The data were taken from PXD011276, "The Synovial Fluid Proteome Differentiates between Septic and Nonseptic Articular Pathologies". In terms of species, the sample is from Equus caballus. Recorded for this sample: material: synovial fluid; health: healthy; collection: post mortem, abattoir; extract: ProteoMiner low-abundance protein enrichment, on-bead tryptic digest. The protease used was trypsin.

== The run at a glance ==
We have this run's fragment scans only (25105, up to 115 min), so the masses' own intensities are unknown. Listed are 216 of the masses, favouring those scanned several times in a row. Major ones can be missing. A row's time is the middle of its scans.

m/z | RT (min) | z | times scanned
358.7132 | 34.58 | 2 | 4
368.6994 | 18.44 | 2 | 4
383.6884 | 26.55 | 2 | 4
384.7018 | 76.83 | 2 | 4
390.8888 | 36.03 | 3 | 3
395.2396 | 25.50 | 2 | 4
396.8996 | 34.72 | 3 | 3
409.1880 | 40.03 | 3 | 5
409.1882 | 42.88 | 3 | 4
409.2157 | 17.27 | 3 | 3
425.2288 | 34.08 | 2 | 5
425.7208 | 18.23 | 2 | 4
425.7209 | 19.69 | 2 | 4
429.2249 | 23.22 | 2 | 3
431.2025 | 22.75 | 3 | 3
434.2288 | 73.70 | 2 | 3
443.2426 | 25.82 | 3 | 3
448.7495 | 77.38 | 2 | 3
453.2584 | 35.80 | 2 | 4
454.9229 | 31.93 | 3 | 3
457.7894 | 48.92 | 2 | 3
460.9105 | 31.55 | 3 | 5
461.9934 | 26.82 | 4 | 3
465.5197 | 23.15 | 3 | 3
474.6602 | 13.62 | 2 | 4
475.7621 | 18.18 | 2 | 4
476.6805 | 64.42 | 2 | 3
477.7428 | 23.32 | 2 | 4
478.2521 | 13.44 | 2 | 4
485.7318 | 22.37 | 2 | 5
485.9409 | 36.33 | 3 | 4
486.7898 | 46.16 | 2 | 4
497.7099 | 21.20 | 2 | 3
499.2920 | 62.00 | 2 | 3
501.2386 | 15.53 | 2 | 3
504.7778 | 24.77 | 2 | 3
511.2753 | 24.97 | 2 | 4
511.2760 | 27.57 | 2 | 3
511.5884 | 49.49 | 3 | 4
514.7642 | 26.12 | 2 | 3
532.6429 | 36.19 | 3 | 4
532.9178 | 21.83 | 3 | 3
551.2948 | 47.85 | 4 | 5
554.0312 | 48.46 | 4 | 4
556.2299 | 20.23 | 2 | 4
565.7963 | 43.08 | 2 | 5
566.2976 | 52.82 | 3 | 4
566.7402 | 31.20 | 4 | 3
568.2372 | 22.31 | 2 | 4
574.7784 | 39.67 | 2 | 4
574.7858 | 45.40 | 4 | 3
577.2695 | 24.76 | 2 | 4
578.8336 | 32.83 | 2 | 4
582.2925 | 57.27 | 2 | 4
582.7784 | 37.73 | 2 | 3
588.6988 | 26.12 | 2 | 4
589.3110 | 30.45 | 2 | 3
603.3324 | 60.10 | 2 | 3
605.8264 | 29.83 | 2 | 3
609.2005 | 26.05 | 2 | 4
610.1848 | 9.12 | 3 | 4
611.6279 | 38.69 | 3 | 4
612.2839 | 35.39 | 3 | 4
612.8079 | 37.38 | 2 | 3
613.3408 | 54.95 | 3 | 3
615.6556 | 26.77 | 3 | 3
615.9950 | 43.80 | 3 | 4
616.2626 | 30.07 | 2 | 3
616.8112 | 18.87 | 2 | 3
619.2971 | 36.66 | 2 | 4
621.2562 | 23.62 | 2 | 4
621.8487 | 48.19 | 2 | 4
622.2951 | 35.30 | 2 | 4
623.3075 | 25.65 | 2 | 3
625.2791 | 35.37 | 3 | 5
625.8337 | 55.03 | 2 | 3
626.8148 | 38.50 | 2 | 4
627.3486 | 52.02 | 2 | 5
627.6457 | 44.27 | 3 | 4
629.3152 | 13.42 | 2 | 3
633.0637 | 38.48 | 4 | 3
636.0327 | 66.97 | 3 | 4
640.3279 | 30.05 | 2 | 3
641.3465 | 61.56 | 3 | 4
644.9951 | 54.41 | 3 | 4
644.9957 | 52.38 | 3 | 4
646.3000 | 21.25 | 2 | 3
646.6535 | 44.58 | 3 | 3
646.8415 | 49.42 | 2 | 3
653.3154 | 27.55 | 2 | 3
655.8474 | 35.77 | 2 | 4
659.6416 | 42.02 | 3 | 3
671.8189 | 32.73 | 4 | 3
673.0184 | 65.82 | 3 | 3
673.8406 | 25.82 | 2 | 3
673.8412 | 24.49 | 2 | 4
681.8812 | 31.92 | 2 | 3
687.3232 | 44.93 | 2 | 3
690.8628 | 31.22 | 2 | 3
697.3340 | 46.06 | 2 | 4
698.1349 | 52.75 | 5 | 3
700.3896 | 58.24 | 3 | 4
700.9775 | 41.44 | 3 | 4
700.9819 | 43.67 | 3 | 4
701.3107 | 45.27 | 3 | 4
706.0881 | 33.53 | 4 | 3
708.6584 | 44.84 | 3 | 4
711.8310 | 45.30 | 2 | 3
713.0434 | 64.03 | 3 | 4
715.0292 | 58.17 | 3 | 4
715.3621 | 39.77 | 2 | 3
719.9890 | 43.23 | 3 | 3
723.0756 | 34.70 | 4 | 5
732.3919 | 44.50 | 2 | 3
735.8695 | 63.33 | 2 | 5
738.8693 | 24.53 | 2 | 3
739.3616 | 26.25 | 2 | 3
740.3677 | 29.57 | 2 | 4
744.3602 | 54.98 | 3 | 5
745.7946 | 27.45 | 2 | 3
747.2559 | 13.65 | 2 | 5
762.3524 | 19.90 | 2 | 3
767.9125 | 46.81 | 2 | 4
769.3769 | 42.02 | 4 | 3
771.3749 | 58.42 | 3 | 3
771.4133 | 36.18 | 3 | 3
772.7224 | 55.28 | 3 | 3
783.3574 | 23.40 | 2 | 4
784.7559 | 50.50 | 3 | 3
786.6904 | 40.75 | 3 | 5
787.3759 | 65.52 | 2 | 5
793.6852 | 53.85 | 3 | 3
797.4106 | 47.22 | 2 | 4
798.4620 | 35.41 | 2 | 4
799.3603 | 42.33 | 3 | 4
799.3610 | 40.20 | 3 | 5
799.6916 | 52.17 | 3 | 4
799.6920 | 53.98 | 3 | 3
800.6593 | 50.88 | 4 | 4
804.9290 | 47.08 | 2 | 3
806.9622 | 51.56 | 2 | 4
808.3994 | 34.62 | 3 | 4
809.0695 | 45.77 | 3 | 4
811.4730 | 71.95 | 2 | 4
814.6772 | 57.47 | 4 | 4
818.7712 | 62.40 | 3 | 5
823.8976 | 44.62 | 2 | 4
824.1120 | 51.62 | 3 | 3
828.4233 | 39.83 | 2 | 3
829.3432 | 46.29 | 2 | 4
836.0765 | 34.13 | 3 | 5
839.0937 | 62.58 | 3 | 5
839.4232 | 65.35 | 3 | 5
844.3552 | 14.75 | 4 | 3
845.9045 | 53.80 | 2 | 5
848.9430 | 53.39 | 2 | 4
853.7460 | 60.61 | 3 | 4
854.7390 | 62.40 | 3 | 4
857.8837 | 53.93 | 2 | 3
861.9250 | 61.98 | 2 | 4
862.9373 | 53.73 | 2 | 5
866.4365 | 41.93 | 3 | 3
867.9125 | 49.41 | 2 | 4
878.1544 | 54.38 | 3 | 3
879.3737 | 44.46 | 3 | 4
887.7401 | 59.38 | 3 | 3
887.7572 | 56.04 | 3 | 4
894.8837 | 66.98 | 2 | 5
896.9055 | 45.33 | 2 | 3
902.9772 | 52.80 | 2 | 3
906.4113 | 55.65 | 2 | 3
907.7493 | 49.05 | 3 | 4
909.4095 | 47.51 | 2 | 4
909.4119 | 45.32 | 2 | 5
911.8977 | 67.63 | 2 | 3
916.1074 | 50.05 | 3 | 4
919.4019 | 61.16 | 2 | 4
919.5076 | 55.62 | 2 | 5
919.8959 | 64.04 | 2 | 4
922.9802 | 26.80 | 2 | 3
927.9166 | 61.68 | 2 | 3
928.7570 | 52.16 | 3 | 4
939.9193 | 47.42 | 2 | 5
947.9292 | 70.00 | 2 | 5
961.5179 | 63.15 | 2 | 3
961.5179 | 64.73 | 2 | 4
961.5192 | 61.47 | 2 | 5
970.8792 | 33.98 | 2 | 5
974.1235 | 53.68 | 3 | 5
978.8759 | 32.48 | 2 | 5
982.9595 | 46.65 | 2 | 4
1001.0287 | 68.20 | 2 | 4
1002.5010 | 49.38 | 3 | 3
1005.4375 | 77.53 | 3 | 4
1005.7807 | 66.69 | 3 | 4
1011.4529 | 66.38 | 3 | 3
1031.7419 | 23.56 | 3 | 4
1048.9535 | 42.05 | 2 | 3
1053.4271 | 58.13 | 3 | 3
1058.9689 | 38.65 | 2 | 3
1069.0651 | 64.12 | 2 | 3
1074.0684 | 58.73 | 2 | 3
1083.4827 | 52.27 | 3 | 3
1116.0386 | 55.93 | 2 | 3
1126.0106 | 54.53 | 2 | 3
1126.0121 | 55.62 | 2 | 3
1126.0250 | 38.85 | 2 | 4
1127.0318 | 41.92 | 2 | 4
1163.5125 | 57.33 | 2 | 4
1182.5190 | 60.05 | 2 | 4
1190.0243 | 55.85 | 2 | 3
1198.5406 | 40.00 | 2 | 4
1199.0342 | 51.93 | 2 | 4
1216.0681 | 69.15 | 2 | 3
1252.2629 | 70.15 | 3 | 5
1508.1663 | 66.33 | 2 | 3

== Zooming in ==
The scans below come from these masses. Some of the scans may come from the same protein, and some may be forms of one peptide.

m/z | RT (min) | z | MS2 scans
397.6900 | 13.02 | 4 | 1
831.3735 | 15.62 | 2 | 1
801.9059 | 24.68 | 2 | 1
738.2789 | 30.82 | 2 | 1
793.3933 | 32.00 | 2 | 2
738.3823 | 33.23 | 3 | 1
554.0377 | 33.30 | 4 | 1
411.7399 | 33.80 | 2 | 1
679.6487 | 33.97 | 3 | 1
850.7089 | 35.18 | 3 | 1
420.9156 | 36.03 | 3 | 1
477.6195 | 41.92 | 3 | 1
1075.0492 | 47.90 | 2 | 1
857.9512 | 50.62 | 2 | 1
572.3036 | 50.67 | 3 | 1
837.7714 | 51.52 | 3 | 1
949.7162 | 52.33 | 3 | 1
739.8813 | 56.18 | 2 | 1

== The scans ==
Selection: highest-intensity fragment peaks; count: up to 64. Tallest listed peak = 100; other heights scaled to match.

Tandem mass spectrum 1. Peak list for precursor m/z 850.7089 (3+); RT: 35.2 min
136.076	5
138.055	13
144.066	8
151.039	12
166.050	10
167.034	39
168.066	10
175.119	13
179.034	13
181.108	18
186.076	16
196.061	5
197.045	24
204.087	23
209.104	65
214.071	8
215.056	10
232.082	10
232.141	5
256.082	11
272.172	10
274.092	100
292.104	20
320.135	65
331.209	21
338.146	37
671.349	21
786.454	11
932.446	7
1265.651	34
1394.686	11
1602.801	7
Peak identities: 175.119: y1 +R | 232.141: y2 +G | 331.209: y3 +V | 671.349: y6 +PQD | 1265.651: y12 | 1394.686: y13 +E | 209.104: b2 +HA | 338.146: b3 +E | 932.446: b9 | 320.135: b3-H2O | 181.108: a2 | 138.055: HexNAc fragment | 144.066: HexNAc fragment | 168.066: HexNAc-2H2O | 186.076: HexNAc-H2O | 204.087: HexNAc | 274.092: NeuAc-H2O | 292.104: NeuAc | 1602.801: Y0
Top hit: HAEPT[+947.3230]GPLEPQDVGR
Probability correct: 0.90

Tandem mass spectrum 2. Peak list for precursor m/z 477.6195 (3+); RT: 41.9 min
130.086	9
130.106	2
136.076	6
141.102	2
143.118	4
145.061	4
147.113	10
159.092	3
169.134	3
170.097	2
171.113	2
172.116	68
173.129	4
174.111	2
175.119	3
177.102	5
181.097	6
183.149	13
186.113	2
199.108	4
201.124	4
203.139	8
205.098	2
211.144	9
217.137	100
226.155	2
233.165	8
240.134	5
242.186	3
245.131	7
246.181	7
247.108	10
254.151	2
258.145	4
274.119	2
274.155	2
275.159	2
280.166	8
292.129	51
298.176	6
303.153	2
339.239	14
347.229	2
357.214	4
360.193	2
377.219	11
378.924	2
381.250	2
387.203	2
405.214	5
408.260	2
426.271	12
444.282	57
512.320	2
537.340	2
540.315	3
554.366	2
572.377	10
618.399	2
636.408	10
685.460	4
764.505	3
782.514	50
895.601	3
Peak identities: 147.113: y1 +K | 246.181: y2 +V | 347.229: y3 +T | 444.282: y4 +P | 572.377: y5 +K | 685.460: y6 +L | 782.514: y7 +P | 895.601: y8 +I | 245.131: b2 +MI | 130.086: y1-NH3 | 426.271: y4-H2O | 554.366: y5-H2O | 764.505: y7-H2O | 217.137: a2 | 145.061: int SG | 171.113: int PT-CO | 173.129: int IS-CO | 177.102: int GF-CO | 181.097: int PT-H2O | 183.149: int IP-CO | 199.108: int PT | 201.124: int IS | 205.098: int GF | 211.144: int IP | 226.155: int KP | 240.134: int ISG-H2O | 242.186: int LK | 258.145: int ISG | 274.119: int SGF-H2O | 280.166: int PTV-H2O | 292.129: int SGF | 298.176: int PTV | 339.239: int PLK | 405.214: int ISGF | 537.340: int PLKPT | 636.408: int PLKPTV
Top hit: MISGFIPLKPTVK
Probability correct: 0.99

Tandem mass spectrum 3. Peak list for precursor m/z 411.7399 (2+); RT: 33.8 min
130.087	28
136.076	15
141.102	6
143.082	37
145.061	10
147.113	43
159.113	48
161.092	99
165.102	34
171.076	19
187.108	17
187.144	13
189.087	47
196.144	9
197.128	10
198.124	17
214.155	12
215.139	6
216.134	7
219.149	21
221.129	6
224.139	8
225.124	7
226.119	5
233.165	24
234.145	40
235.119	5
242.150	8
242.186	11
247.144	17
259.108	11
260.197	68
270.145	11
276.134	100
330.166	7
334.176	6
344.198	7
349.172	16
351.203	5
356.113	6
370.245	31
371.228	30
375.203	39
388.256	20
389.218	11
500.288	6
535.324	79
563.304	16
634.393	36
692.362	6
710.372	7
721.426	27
Peak identities: 147.113: y1 +K | 260.197: y2 +L | 388.256: y3 +Q | 535.324: y4 +F | 634.393: y5 +V | 721.426: y6 +S | 189.087: b2 +TS | 130.087: y1-NH3 | 242.186: y2-H2O | 370.245: y3-H2O | 371.228: y3-NH3 | 171.076: b2-H2O | 270.145: b3-H2O | 161.092: a2 | 159.113: int SV-CO | 187.108: int SV | 214.155: int QL-CO | 219.149: int VF-CO | 242.150: int QL | 247.144: int VF | 276.134: int FQ | 334.176: int SVF | 375.203: int VFQ | 389.218: int FQL
Top hit: TSVFQLK
Probability correct: 0.99

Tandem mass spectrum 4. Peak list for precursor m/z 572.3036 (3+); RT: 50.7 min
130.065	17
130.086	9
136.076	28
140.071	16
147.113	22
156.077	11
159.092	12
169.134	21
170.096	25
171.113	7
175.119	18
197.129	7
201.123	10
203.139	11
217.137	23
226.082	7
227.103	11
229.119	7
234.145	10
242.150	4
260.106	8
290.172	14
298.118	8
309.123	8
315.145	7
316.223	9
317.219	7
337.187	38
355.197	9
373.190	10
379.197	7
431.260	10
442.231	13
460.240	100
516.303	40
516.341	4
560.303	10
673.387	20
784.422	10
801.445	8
Peak identities: 147.113: y1 +K | 317.219: y3 +GL | 431.260: y4 +N | 560.303: y5 +E | 673.387: y6 +L | 801.445: y7 +Q | 373.190: b3 +IMQ | 130.086: y1-NH3 | 784.422: y7-NH3 | 217.137: a2 | 159.092: imm. W
Top hit: IMQWQNIQLENGLK
Probability correct: 0.99

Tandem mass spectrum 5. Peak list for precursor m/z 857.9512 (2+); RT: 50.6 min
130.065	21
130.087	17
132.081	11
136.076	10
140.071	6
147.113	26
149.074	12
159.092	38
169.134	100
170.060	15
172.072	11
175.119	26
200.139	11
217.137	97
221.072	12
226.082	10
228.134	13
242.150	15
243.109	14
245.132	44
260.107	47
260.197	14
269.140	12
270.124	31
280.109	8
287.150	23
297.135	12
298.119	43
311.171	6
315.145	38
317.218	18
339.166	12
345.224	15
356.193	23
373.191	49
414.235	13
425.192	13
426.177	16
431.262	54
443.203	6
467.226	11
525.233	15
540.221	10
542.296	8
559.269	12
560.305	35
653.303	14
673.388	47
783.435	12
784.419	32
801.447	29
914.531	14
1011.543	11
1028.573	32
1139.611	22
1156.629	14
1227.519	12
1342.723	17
The same neutral mass as scan 4, in a different charge state and at about the same time. The peaks in common include that scan's b3, y1, y3, y4, y5, y6 and y7.
Peak identities: 147.113: y1 +K | 260.197: y2 +L | 317.218: y3 +G | 431.262: y4 +N | 560.305: y5 +E | 673.388: y6 +L | 801.447: y7 +Q | 914.531: y8 +I | 1028.573: y9 +N | 1156.629: y10 +Q | 1342.723: y11 +W | 245.132: b2 +IM | 373.191: b3 +Q | 559.269: b4 +W | 130.087: y1-NH3 | 414.235: y4-NH3 | 542.296: y5-H2O | 783.435: y7-H2O | 784.419: y7-NH3 | 1011.543: y9-NH3 | 1139.611: y10-NH3 | 217.137: a2 | 172.072: int NG | 200.139: int NI-CO | 228.134: int NI | 242.150: int IQ | 243.109: int QN | 260.107: int MQ | 287.150: int QW-CO | 315.145: int QW | 356.193: int QNI | 443.203: int QWQ | 159.092: imm. W
Top hit: IMQWQNIQLENGLK
Probability correct: 0.99

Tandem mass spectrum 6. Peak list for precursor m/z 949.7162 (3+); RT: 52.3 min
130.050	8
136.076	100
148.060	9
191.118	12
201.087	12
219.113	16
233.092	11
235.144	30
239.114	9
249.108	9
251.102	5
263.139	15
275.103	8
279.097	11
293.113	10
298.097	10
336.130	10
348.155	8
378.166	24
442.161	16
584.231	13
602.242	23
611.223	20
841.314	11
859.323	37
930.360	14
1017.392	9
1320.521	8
Peak identities: 148.060: y1 +E | 249.108: y2 +T | 602.242: y5 +HTD | 859.323: y7 +PC[+57.0215] | 930.360: y8 +A | 1017.392: y9 +S | 263.139: b2 +VY | 378.166: b3 +D | 1320.521: b11 | 130.050: y1-H2O | 584.231: y5-H2O | 841.314: y7-H2O | 235.144: a2 | 191.118: int AF-CO | 201.087: int EA | 219.113: int AF | 233.092: int YS-H2O | 239.114: int HT | 251.102: int YS | 275.103: int YE-H2O | 279.097: int YD | 293.113: int YE | 298.097: int C[+57.0215]H | 348.155: int FAE | 442.161: int YDY | 611.223: int PC[+57.0215]HTD | 136.076: imm. Y
Top hit: VYDYYETDEAAFAEYSAPC[+57.0215]HTDTE
Probability correct: 0.90

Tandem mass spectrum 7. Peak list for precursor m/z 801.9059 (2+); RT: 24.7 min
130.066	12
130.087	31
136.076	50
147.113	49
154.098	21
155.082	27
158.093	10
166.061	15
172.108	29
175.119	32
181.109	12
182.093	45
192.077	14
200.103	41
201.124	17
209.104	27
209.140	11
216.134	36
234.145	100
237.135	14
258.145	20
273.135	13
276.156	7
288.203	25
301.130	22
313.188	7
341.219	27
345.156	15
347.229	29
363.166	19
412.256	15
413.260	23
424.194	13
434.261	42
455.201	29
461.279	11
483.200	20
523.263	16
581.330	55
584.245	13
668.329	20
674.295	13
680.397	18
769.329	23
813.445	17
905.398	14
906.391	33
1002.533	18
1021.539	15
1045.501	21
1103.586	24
Peak identities: 147.113: y1 +K | 234.145: y2 +S | 347.229: y3 +L | 434.261: y4 +S | 581.330: y5 +F | 680.397: y6 +V | 1002.533: y9 +ANH | 1103.586: y10 +T | 200.103: b2 +QA | 363.166: b3 +Y | 130.087: y1-NH3 | 216.134: y2-H2O | 182.093: b2-H2O | 345.156: b3-H2O | 483.200: b4-NH3 | 584.245: b5-NH3 | 769.329: b7-NH3 | 905.398: b8-H2O | 906.391: b8-NH3 | 172.108: a2 | 201.124: int SL | 209.140: int HV-CO | 237.135: int HV | 273.135: int YH-CO | 301.130: int YH | 424.194: int HTAN | 136.076: imm. Y
Top hit: QAYHTANHVFSLSK
Probability correct: 0.99

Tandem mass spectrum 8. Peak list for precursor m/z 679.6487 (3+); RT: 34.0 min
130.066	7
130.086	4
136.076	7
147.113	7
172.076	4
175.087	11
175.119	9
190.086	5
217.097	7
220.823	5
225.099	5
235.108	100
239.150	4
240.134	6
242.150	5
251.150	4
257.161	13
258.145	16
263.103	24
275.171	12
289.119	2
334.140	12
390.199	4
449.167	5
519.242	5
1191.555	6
Peak identities: 147.113: y1 +K | 275.171: y2 +Q | 390.199: y3 +D | 519.242: y4 +E | 1191.555: y10 | 263.103: b2 +DF | 334.140: b3 +A | 449.167: b4 +D | 130.086: y1-NH3 | 257.161: y2-H2O | 258.145: y2-NH3 | 235.108: a2 | 225.099: int HS | 251.150: int IH
Top hit: DFADFIHSSNQQKEDQK
Probability correct: 0.99

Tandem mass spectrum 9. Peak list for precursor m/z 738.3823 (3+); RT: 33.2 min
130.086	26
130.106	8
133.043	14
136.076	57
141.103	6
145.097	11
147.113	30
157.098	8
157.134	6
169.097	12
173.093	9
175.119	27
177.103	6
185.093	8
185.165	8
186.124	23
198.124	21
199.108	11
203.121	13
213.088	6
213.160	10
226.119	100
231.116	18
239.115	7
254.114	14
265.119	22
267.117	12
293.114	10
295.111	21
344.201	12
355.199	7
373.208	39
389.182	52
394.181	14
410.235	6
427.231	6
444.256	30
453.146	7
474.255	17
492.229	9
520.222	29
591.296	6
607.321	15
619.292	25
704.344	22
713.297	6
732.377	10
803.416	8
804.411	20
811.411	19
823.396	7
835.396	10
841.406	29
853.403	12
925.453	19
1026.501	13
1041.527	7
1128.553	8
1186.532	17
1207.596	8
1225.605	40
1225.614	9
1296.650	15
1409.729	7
Peak identities: 147.113: y1 +K | 373.208: y3 +PE | 474.255: y4 +T | 704.344: y6 +TE | 841.406: y7 +H | 1041.527: y9 +SL | 1128.553: y10 +S | 1225.605: y11 +P | 1296.650: y12 +A | 1409.729: y13 +L | 186.124: b2 +GK | 804.411: b7 | 130.086: y1-NH3 | 355.199: y3-H2O | 823.396: y7-H2O | 1207.596: y11-H2O | 811.411: y15-H2O^2+ | 169.097: b2-NH3 | 732.377: parent-H2O^3+ | 344.201: int MVL | 389.182: int PQY | 394.181: int YMV | 520.222: int PQYM | 619.292: int PQYMV | 136.076: imm. Y
Top hit: GKPQYMVLAPSSLHTETPEK
Probability correct: 0.99

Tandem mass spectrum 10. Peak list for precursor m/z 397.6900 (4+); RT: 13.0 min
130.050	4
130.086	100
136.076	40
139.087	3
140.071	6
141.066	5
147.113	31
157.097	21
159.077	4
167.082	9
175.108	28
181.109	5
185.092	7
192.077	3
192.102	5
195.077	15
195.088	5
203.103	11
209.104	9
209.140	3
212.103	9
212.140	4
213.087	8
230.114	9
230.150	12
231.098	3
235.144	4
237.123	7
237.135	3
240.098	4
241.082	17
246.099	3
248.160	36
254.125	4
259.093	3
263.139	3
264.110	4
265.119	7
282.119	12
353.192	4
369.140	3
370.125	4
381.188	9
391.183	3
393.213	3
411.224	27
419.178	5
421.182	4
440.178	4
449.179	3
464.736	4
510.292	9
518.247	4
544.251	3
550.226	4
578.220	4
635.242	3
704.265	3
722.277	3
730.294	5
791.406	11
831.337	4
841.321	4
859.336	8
Peak identities: 147.113: y1 +K | 248.160: y2 +T | 411.224: y3 +Y | 510.292: y4 +V | 791.406: y7 +GSH | 464.736: y8^2+ +H | 203.103: b2 +TT | 130.086: y1-NH3 | 230.150: y2-H2O | 393.213: y3-H2O | 185.092: b2-H2O | 175.108: a2 | 181.109: int AH-CO | 195.088: int HG | 209.104: int AH | 209.140: int HV-CO | 212.103: int TQ-H2O | 230.114: int TQ | 231.098: int EE-CO | 235.144: int VY-CO | 237.123: int YT-CO | 237.135: int HV | 241.082: int EE-H2O | 259.093: int EE | 263.139: int VY | 264.110: int HGS-H2O | 265.119: int YT | 282.119: int HGS | 381.188: int GSHV | 419.178: int HGSH | 136.076: imm. Y
Top hit: TTQEEAHGSHVYTK
Probability correct: 0.99

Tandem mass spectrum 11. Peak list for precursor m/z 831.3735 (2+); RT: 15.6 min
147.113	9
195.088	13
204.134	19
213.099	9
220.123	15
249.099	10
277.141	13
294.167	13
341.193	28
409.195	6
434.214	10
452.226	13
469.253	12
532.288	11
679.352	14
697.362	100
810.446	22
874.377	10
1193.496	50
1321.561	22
Peak identities: 147.113: y1 +K | 204.134: y2 +G | 341.193: y3 +H | 469.253: y4 +Q | 294.167: b2 +HR | 409.195: b3 +D | 874.377: b8 | 1193.496: b11 +FGD | 1321.561: b12 +Q | 452.226: y4-NH3 | 277.141: b2-NH3 | 195.088: int HG
Top hit: HRDGSYSAFGDQHGK
Probability correct: 0.99

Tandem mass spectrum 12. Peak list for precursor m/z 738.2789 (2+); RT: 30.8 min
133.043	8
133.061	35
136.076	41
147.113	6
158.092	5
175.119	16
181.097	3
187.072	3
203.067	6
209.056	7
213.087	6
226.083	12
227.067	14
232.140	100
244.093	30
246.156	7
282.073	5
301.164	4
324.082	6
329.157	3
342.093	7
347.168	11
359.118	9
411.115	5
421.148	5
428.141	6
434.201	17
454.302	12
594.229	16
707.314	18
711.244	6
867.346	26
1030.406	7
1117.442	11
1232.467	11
Peak identities: 175.119: y1 +R | 232.140: y2 +G | 347.168: y3 +N[+0.9840] | 434.201: y4 +S | 594.229: y5 +C[+57.0215] | 707.314: y6 +L | 867.346: y7 +C[+57.0215] | 1030.406: y8 +Y | 1117.442: y9 +S | 1232.467: y10 +D | 244.093: b2 +DQ | 359.118: b3 +D | 158.092: y1-NH3 | 329.157: y3-H2O | 226.083: b2-H2O | 227.067: b2-NH3 | 342.093: b3-NH3 | 428.141: b4-H2O | 203.067: int DS | 133.043: imm. C(cam) | 136.076: imm. Y
Top hit: DQDSYC[+57.0215]LC[+57.0215]SN[+0.9840]GR
Probability correct: 0.99

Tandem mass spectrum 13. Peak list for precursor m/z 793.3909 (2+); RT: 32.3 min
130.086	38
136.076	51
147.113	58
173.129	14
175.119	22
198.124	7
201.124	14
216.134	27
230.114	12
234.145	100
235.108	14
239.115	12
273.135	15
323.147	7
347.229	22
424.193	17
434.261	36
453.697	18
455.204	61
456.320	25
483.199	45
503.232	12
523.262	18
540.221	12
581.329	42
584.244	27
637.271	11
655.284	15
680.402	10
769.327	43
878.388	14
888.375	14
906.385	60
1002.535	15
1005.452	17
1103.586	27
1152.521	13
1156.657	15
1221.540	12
Against scan 7, the neutral mass is about 17.03 Da lighter. Recurring here: scan 7's y1, y2, y3, y4, y5, y6, y9 and y10.
Peak identities: 147.113: y1 +K | 234.145: y2 +S | 347.229: y3 +L | 434.261: y4 +S | 581.329: y5 +F | 680.402: y6 +V | 1002.535: y9 +ANH | 1103.586: y10 +T | 483.199: b4 | 584.244: b5 +T | 655.284: b6 +A | 769.327: b7 +N | 906.385: b8 +H | 453.697: b8^2+ | 1005.452: b9 +V | 503.232: b9^2+ | 1152.521: b10 +F | 130.086: y1-NH3 | 216.134: y2-H2O | 637.271: b6-H2O | 888.375: b8-H2O | 1221.540: b11-H2O | 455.204: a4 | 878.388: a8 | 173.129: int SL-CO | 201.124: int SL | 235.108: int AY | 239.115: int HT | 323.147: int ANH | 424.193: int HTAN | 136.076: imm. Y
Top hit: [-17.0265]-QAYHTANHVFSLSK
Probability correct: 0.99

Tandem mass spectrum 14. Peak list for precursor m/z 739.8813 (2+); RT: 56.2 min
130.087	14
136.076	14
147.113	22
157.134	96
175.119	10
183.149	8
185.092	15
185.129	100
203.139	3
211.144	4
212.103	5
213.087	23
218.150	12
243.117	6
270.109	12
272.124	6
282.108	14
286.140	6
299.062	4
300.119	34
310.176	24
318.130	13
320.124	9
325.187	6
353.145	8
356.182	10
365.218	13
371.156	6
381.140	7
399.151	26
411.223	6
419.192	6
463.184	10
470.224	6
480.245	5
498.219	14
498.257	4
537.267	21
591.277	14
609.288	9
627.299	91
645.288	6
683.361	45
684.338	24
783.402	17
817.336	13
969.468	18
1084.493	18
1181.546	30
Peak identities: 147.113: y1 +K | 218.150: y2 +A | 365.218: y3 +F | 480.245: y4 +D | 537.267: y5 +G | 684.338: y6 +F | 783.402: y7 +V | 969.468: y9 +GE | 1084.493: y10 +D | 1181.546: y11 +P | 591.277: y11^2+ | 185.129: b2 +AI | 130.087: y1-NH3 | 157.134: a2 | 183.149: int LP-CO | 185.092: int PD-CO | 211.144: int LP | 213.087: int PD | 270.109: int PDG | 286.140: int GEV | 320.124: int FGD | 399.151: int PDGE | 419.192: int VFGD | 498.219: int PDGEV | 645.288: int PDGEVF
Top hit: AILPDGEVFGDFAK
Probability correct: 0.99

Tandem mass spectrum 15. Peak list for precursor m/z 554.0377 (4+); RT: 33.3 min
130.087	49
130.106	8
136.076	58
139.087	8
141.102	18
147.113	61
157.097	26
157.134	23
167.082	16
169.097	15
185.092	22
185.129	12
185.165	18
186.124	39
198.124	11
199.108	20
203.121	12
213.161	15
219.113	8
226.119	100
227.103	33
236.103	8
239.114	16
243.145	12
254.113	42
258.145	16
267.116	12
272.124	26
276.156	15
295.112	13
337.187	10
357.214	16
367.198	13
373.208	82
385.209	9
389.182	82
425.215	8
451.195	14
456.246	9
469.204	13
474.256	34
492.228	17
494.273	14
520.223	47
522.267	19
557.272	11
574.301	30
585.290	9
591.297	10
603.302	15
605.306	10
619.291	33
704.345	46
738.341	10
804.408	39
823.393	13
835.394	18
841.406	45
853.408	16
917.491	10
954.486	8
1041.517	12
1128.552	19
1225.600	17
Same neutral mass as scan 9, in a different charge state and at about the same time. The peaks in common include scan 9's y1, y3, y4, y6, y7, y9, y10 and y11.
Peak identities: 147.113: y1 +K | 276.156: y2 +E | 373.208: y3 +P | 474.256: y4 +T | 603.302: y5 +E | 704.345: y6 +T | 841.406: y7 +H | 954.486: y8 +L | 1041.517: y9 +S | 1128.552: y10 +S | 1225.600: y11 +P | 186.124: b2 +GK | 574.301: b5 +PQY | 804.408: b7 +MV | 917.491: b8 +L | 130.087: y1-NH3 | 258.145: y2-H2O | 456.246: y4-H2O | 585.290: y5-H2O | 823.393: y7-H2O | 169.097: b2-NH3 | 557.272: b5-NH3 | 157.097: int PS-CO | 157.134: int LA-CO | 167.082: int PS-H2O | 185.092: int PS | 185.129: int LA | 185.165: int VL-CO | 198.124: int PQ-CO | 199.108: int TP | 213.161: int VL | 226.119: int PQ | 227.103: int PE | 239.114: int HT | 254.113: int PSS-H2O | 267.116: int YM-CO | 272.124: int PSS | 295.112: int YM | 385.209: int PSSL | 389.182: int PQY | 425.215: int SSLH | 469.204: int HTET | 520.223: int PQYM | 522.267: int PSSLH | 619.291: int PQYMV | 136.076: imm. Y
Top hit: GKPQYMVLAPSSLHTETPEK
Probability correct: 0.99

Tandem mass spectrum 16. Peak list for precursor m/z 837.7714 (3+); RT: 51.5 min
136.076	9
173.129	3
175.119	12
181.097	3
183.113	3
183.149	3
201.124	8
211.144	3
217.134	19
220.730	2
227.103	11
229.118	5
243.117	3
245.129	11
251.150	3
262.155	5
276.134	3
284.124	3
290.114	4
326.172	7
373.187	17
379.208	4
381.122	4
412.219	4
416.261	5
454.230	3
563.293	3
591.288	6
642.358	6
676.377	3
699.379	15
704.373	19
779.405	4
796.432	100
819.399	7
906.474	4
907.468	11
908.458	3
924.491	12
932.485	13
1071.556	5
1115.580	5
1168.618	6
Peak identities: 175.119: y1 +R | 416.261: y3 +QL | 642.358: y5 +PE | 699.379: y6 +G | 796.432: y7 +P | 924.491: y8 +Q | 1071.556: y9 +F | 1168.618: y10 +P | 229.118: b2 +LD | 326.172: b3 +P | 819.399: b7 | 932.485: b8 +L | 779.405: y7-NH3 | 906.474: y8-H2O | 907.468: y8-NH3 | 201.124: a2 | 183.149: int LP-CO | 211.144: int LP | 217.134: int PF-CO | 227.103: int PE | 245.129: int PF | 251.150: int HL | 276.134: int FQ | 284.124: int GPE | 373.187: int PFQ | 379.208: int QHL | 412.219: int PLSN | 454.230: int PEVQ | 591.288: int PEVQH | 704.373: int PEVQHL
Top hit: LDPEVQHLPLSNPFQPGPEQLR
Probability correct: 0.99

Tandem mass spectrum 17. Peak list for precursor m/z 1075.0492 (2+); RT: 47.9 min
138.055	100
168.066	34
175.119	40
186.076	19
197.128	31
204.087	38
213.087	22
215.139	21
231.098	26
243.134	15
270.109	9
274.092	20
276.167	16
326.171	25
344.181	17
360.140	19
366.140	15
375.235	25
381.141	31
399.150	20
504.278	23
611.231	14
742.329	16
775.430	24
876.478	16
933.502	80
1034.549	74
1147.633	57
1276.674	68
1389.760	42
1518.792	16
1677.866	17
Peak identities: 175.119: y1 +R | 276.167: y2 +T | 375.235: y3 +V | 504.278: y4 +E | 775.430: y7 +GTI | 876.478: y8 +T | 933.502: y9 +G | 1034.549: y10 +T | 1147.633: y11 +L | 1276.674: y12 +E | 1389.760: y13 +L | 1518.792: y14 +E | 215.139: b2 +IT | 344.181: b3 +E | 197.128: b2-H2O | 326.171: b3-H2O | 742.329: b7-H2O | 213.087: int TE-H2O | 231.098: int TE | 243.134: int EL | 360.140: int TEE
Top hit: ITEEGTELELTGTGTIEVTR
Probability correct: 0.99

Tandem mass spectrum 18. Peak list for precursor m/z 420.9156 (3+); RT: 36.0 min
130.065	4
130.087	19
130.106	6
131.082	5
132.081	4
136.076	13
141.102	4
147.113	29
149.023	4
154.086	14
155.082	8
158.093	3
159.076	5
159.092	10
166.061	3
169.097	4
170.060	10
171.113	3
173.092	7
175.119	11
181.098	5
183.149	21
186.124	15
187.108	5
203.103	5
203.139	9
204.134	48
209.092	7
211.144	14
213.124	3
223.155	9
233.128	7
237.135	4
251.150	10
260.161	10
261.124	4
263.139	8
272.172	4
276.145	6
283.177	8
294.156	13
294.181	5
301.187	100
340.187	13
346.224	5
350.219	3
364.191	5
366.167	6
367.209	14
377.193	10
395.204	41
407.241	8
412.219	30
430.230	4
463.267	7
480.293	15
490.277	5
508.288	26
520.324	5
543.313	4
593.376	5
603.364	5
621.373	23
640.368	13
Peak identities: 147.113: y1 +K | 204.134: y2 +G | 301.187: y3 +P | 430.230: y4 +E | 543.313: y5 +L | 640.368: y6 +P | 159.076: b2 +TG | 395.204: b4 +VH | 508.288: b5 +I | 621.373: b6 +L | 130.087: y1-NH3 | 186.124: y2-H2O | 187.108: y2-NH3 | 283.177: y3-H2O | 412.219: y4-H2O | 377.193: b4-H2O | 490.277: b5-H2O | 603.364: b6-H2O | 131.082: a2 | 367.209: a4 | 480.293: a5 | 593.376: a6 | 155.082: int PG | 183.149: int LP-CO | 211.144: int LP | 223.155: int HI-CO | 237.135: int VH | 251.150: int HI | 294.156: int GVH | 340.187: int PLE | 350.219: int VHI | 407.241: int GVHI
Top hit: TGVHILPLEPGK
Probability correct: 0.99

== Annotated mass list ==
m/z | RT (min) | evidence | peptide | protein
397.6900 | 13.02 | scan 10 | TTQEEAHGSHVYTK | A2M
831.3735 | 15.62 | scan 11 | HRDGSYSAFGDQHGK | A2M
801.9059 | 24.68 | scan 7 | QAYHTANHVFSLSK | A2M
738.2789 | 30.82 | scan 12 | DQDSYC[+57.0215]LC[+57.0215]SN[+0.9840]GR | A2M
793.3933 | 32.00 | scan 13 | [-17.0265]-QAYHTANHVFSLSK | A2M
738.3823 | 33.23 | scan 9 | GKPQYMVLAPSSLHTETPEK | A2M
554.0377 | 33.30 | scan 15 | GKPQYMVLAPSSLHTETPEK | A2M
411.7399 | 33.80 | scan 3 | TSVFQLK | A2M
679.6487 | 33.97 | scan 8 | DFADFIHSSNQQKEDQK | A2M
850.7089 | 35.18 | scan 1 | HAEPT[+947.3230]GPLEPQDVGR | CGREF1
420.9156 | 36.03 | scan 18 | TGVHILPLEPGK | A2M
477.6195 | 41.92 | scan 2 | MISGFIPLKPTVK | A2M
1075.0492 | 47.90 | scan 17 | ITEEGTELELTGTGTIEVTR | A2M
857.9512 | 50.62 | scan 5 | IMQWQNIQLENGLK | A2M
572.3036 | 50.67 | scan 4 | IMQWQNIQLENGLK | A2M
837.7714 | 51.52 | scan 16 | LDPEVQHLPLSNPFQPGPEQLR | CGREF1
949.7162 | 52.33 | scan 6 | VYDYYETDEAAFAEYSAPC[+57.0215]HTDTE | A2M
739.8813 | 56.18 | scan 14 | AILPDGEVFGDFAK | A2M

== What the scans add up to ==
- Scans 1 and 16: 2 peptides of Cell growth regulator with EF hand domain protein 1 (CGREF1, F6RYJ8). These scans cover residues 51-72 and 172-186 of its 285 residues.
- Scans 2, 3, 4, 5, 6, 7, 8, 9, 10, 11, 12, 13, 14, 15, 17 and 18: 13 peptides of Alpha-2-macroglobulin (A2M, F6QAD8). These scans cover residues 27-46, 175-188, 306-312, 327-346, 445-458, 510-521, 546-559, 628-644, 837-848, 1015-1029, 1129-1142, 1380-1392 and 1444-1467 of its 1467 residues.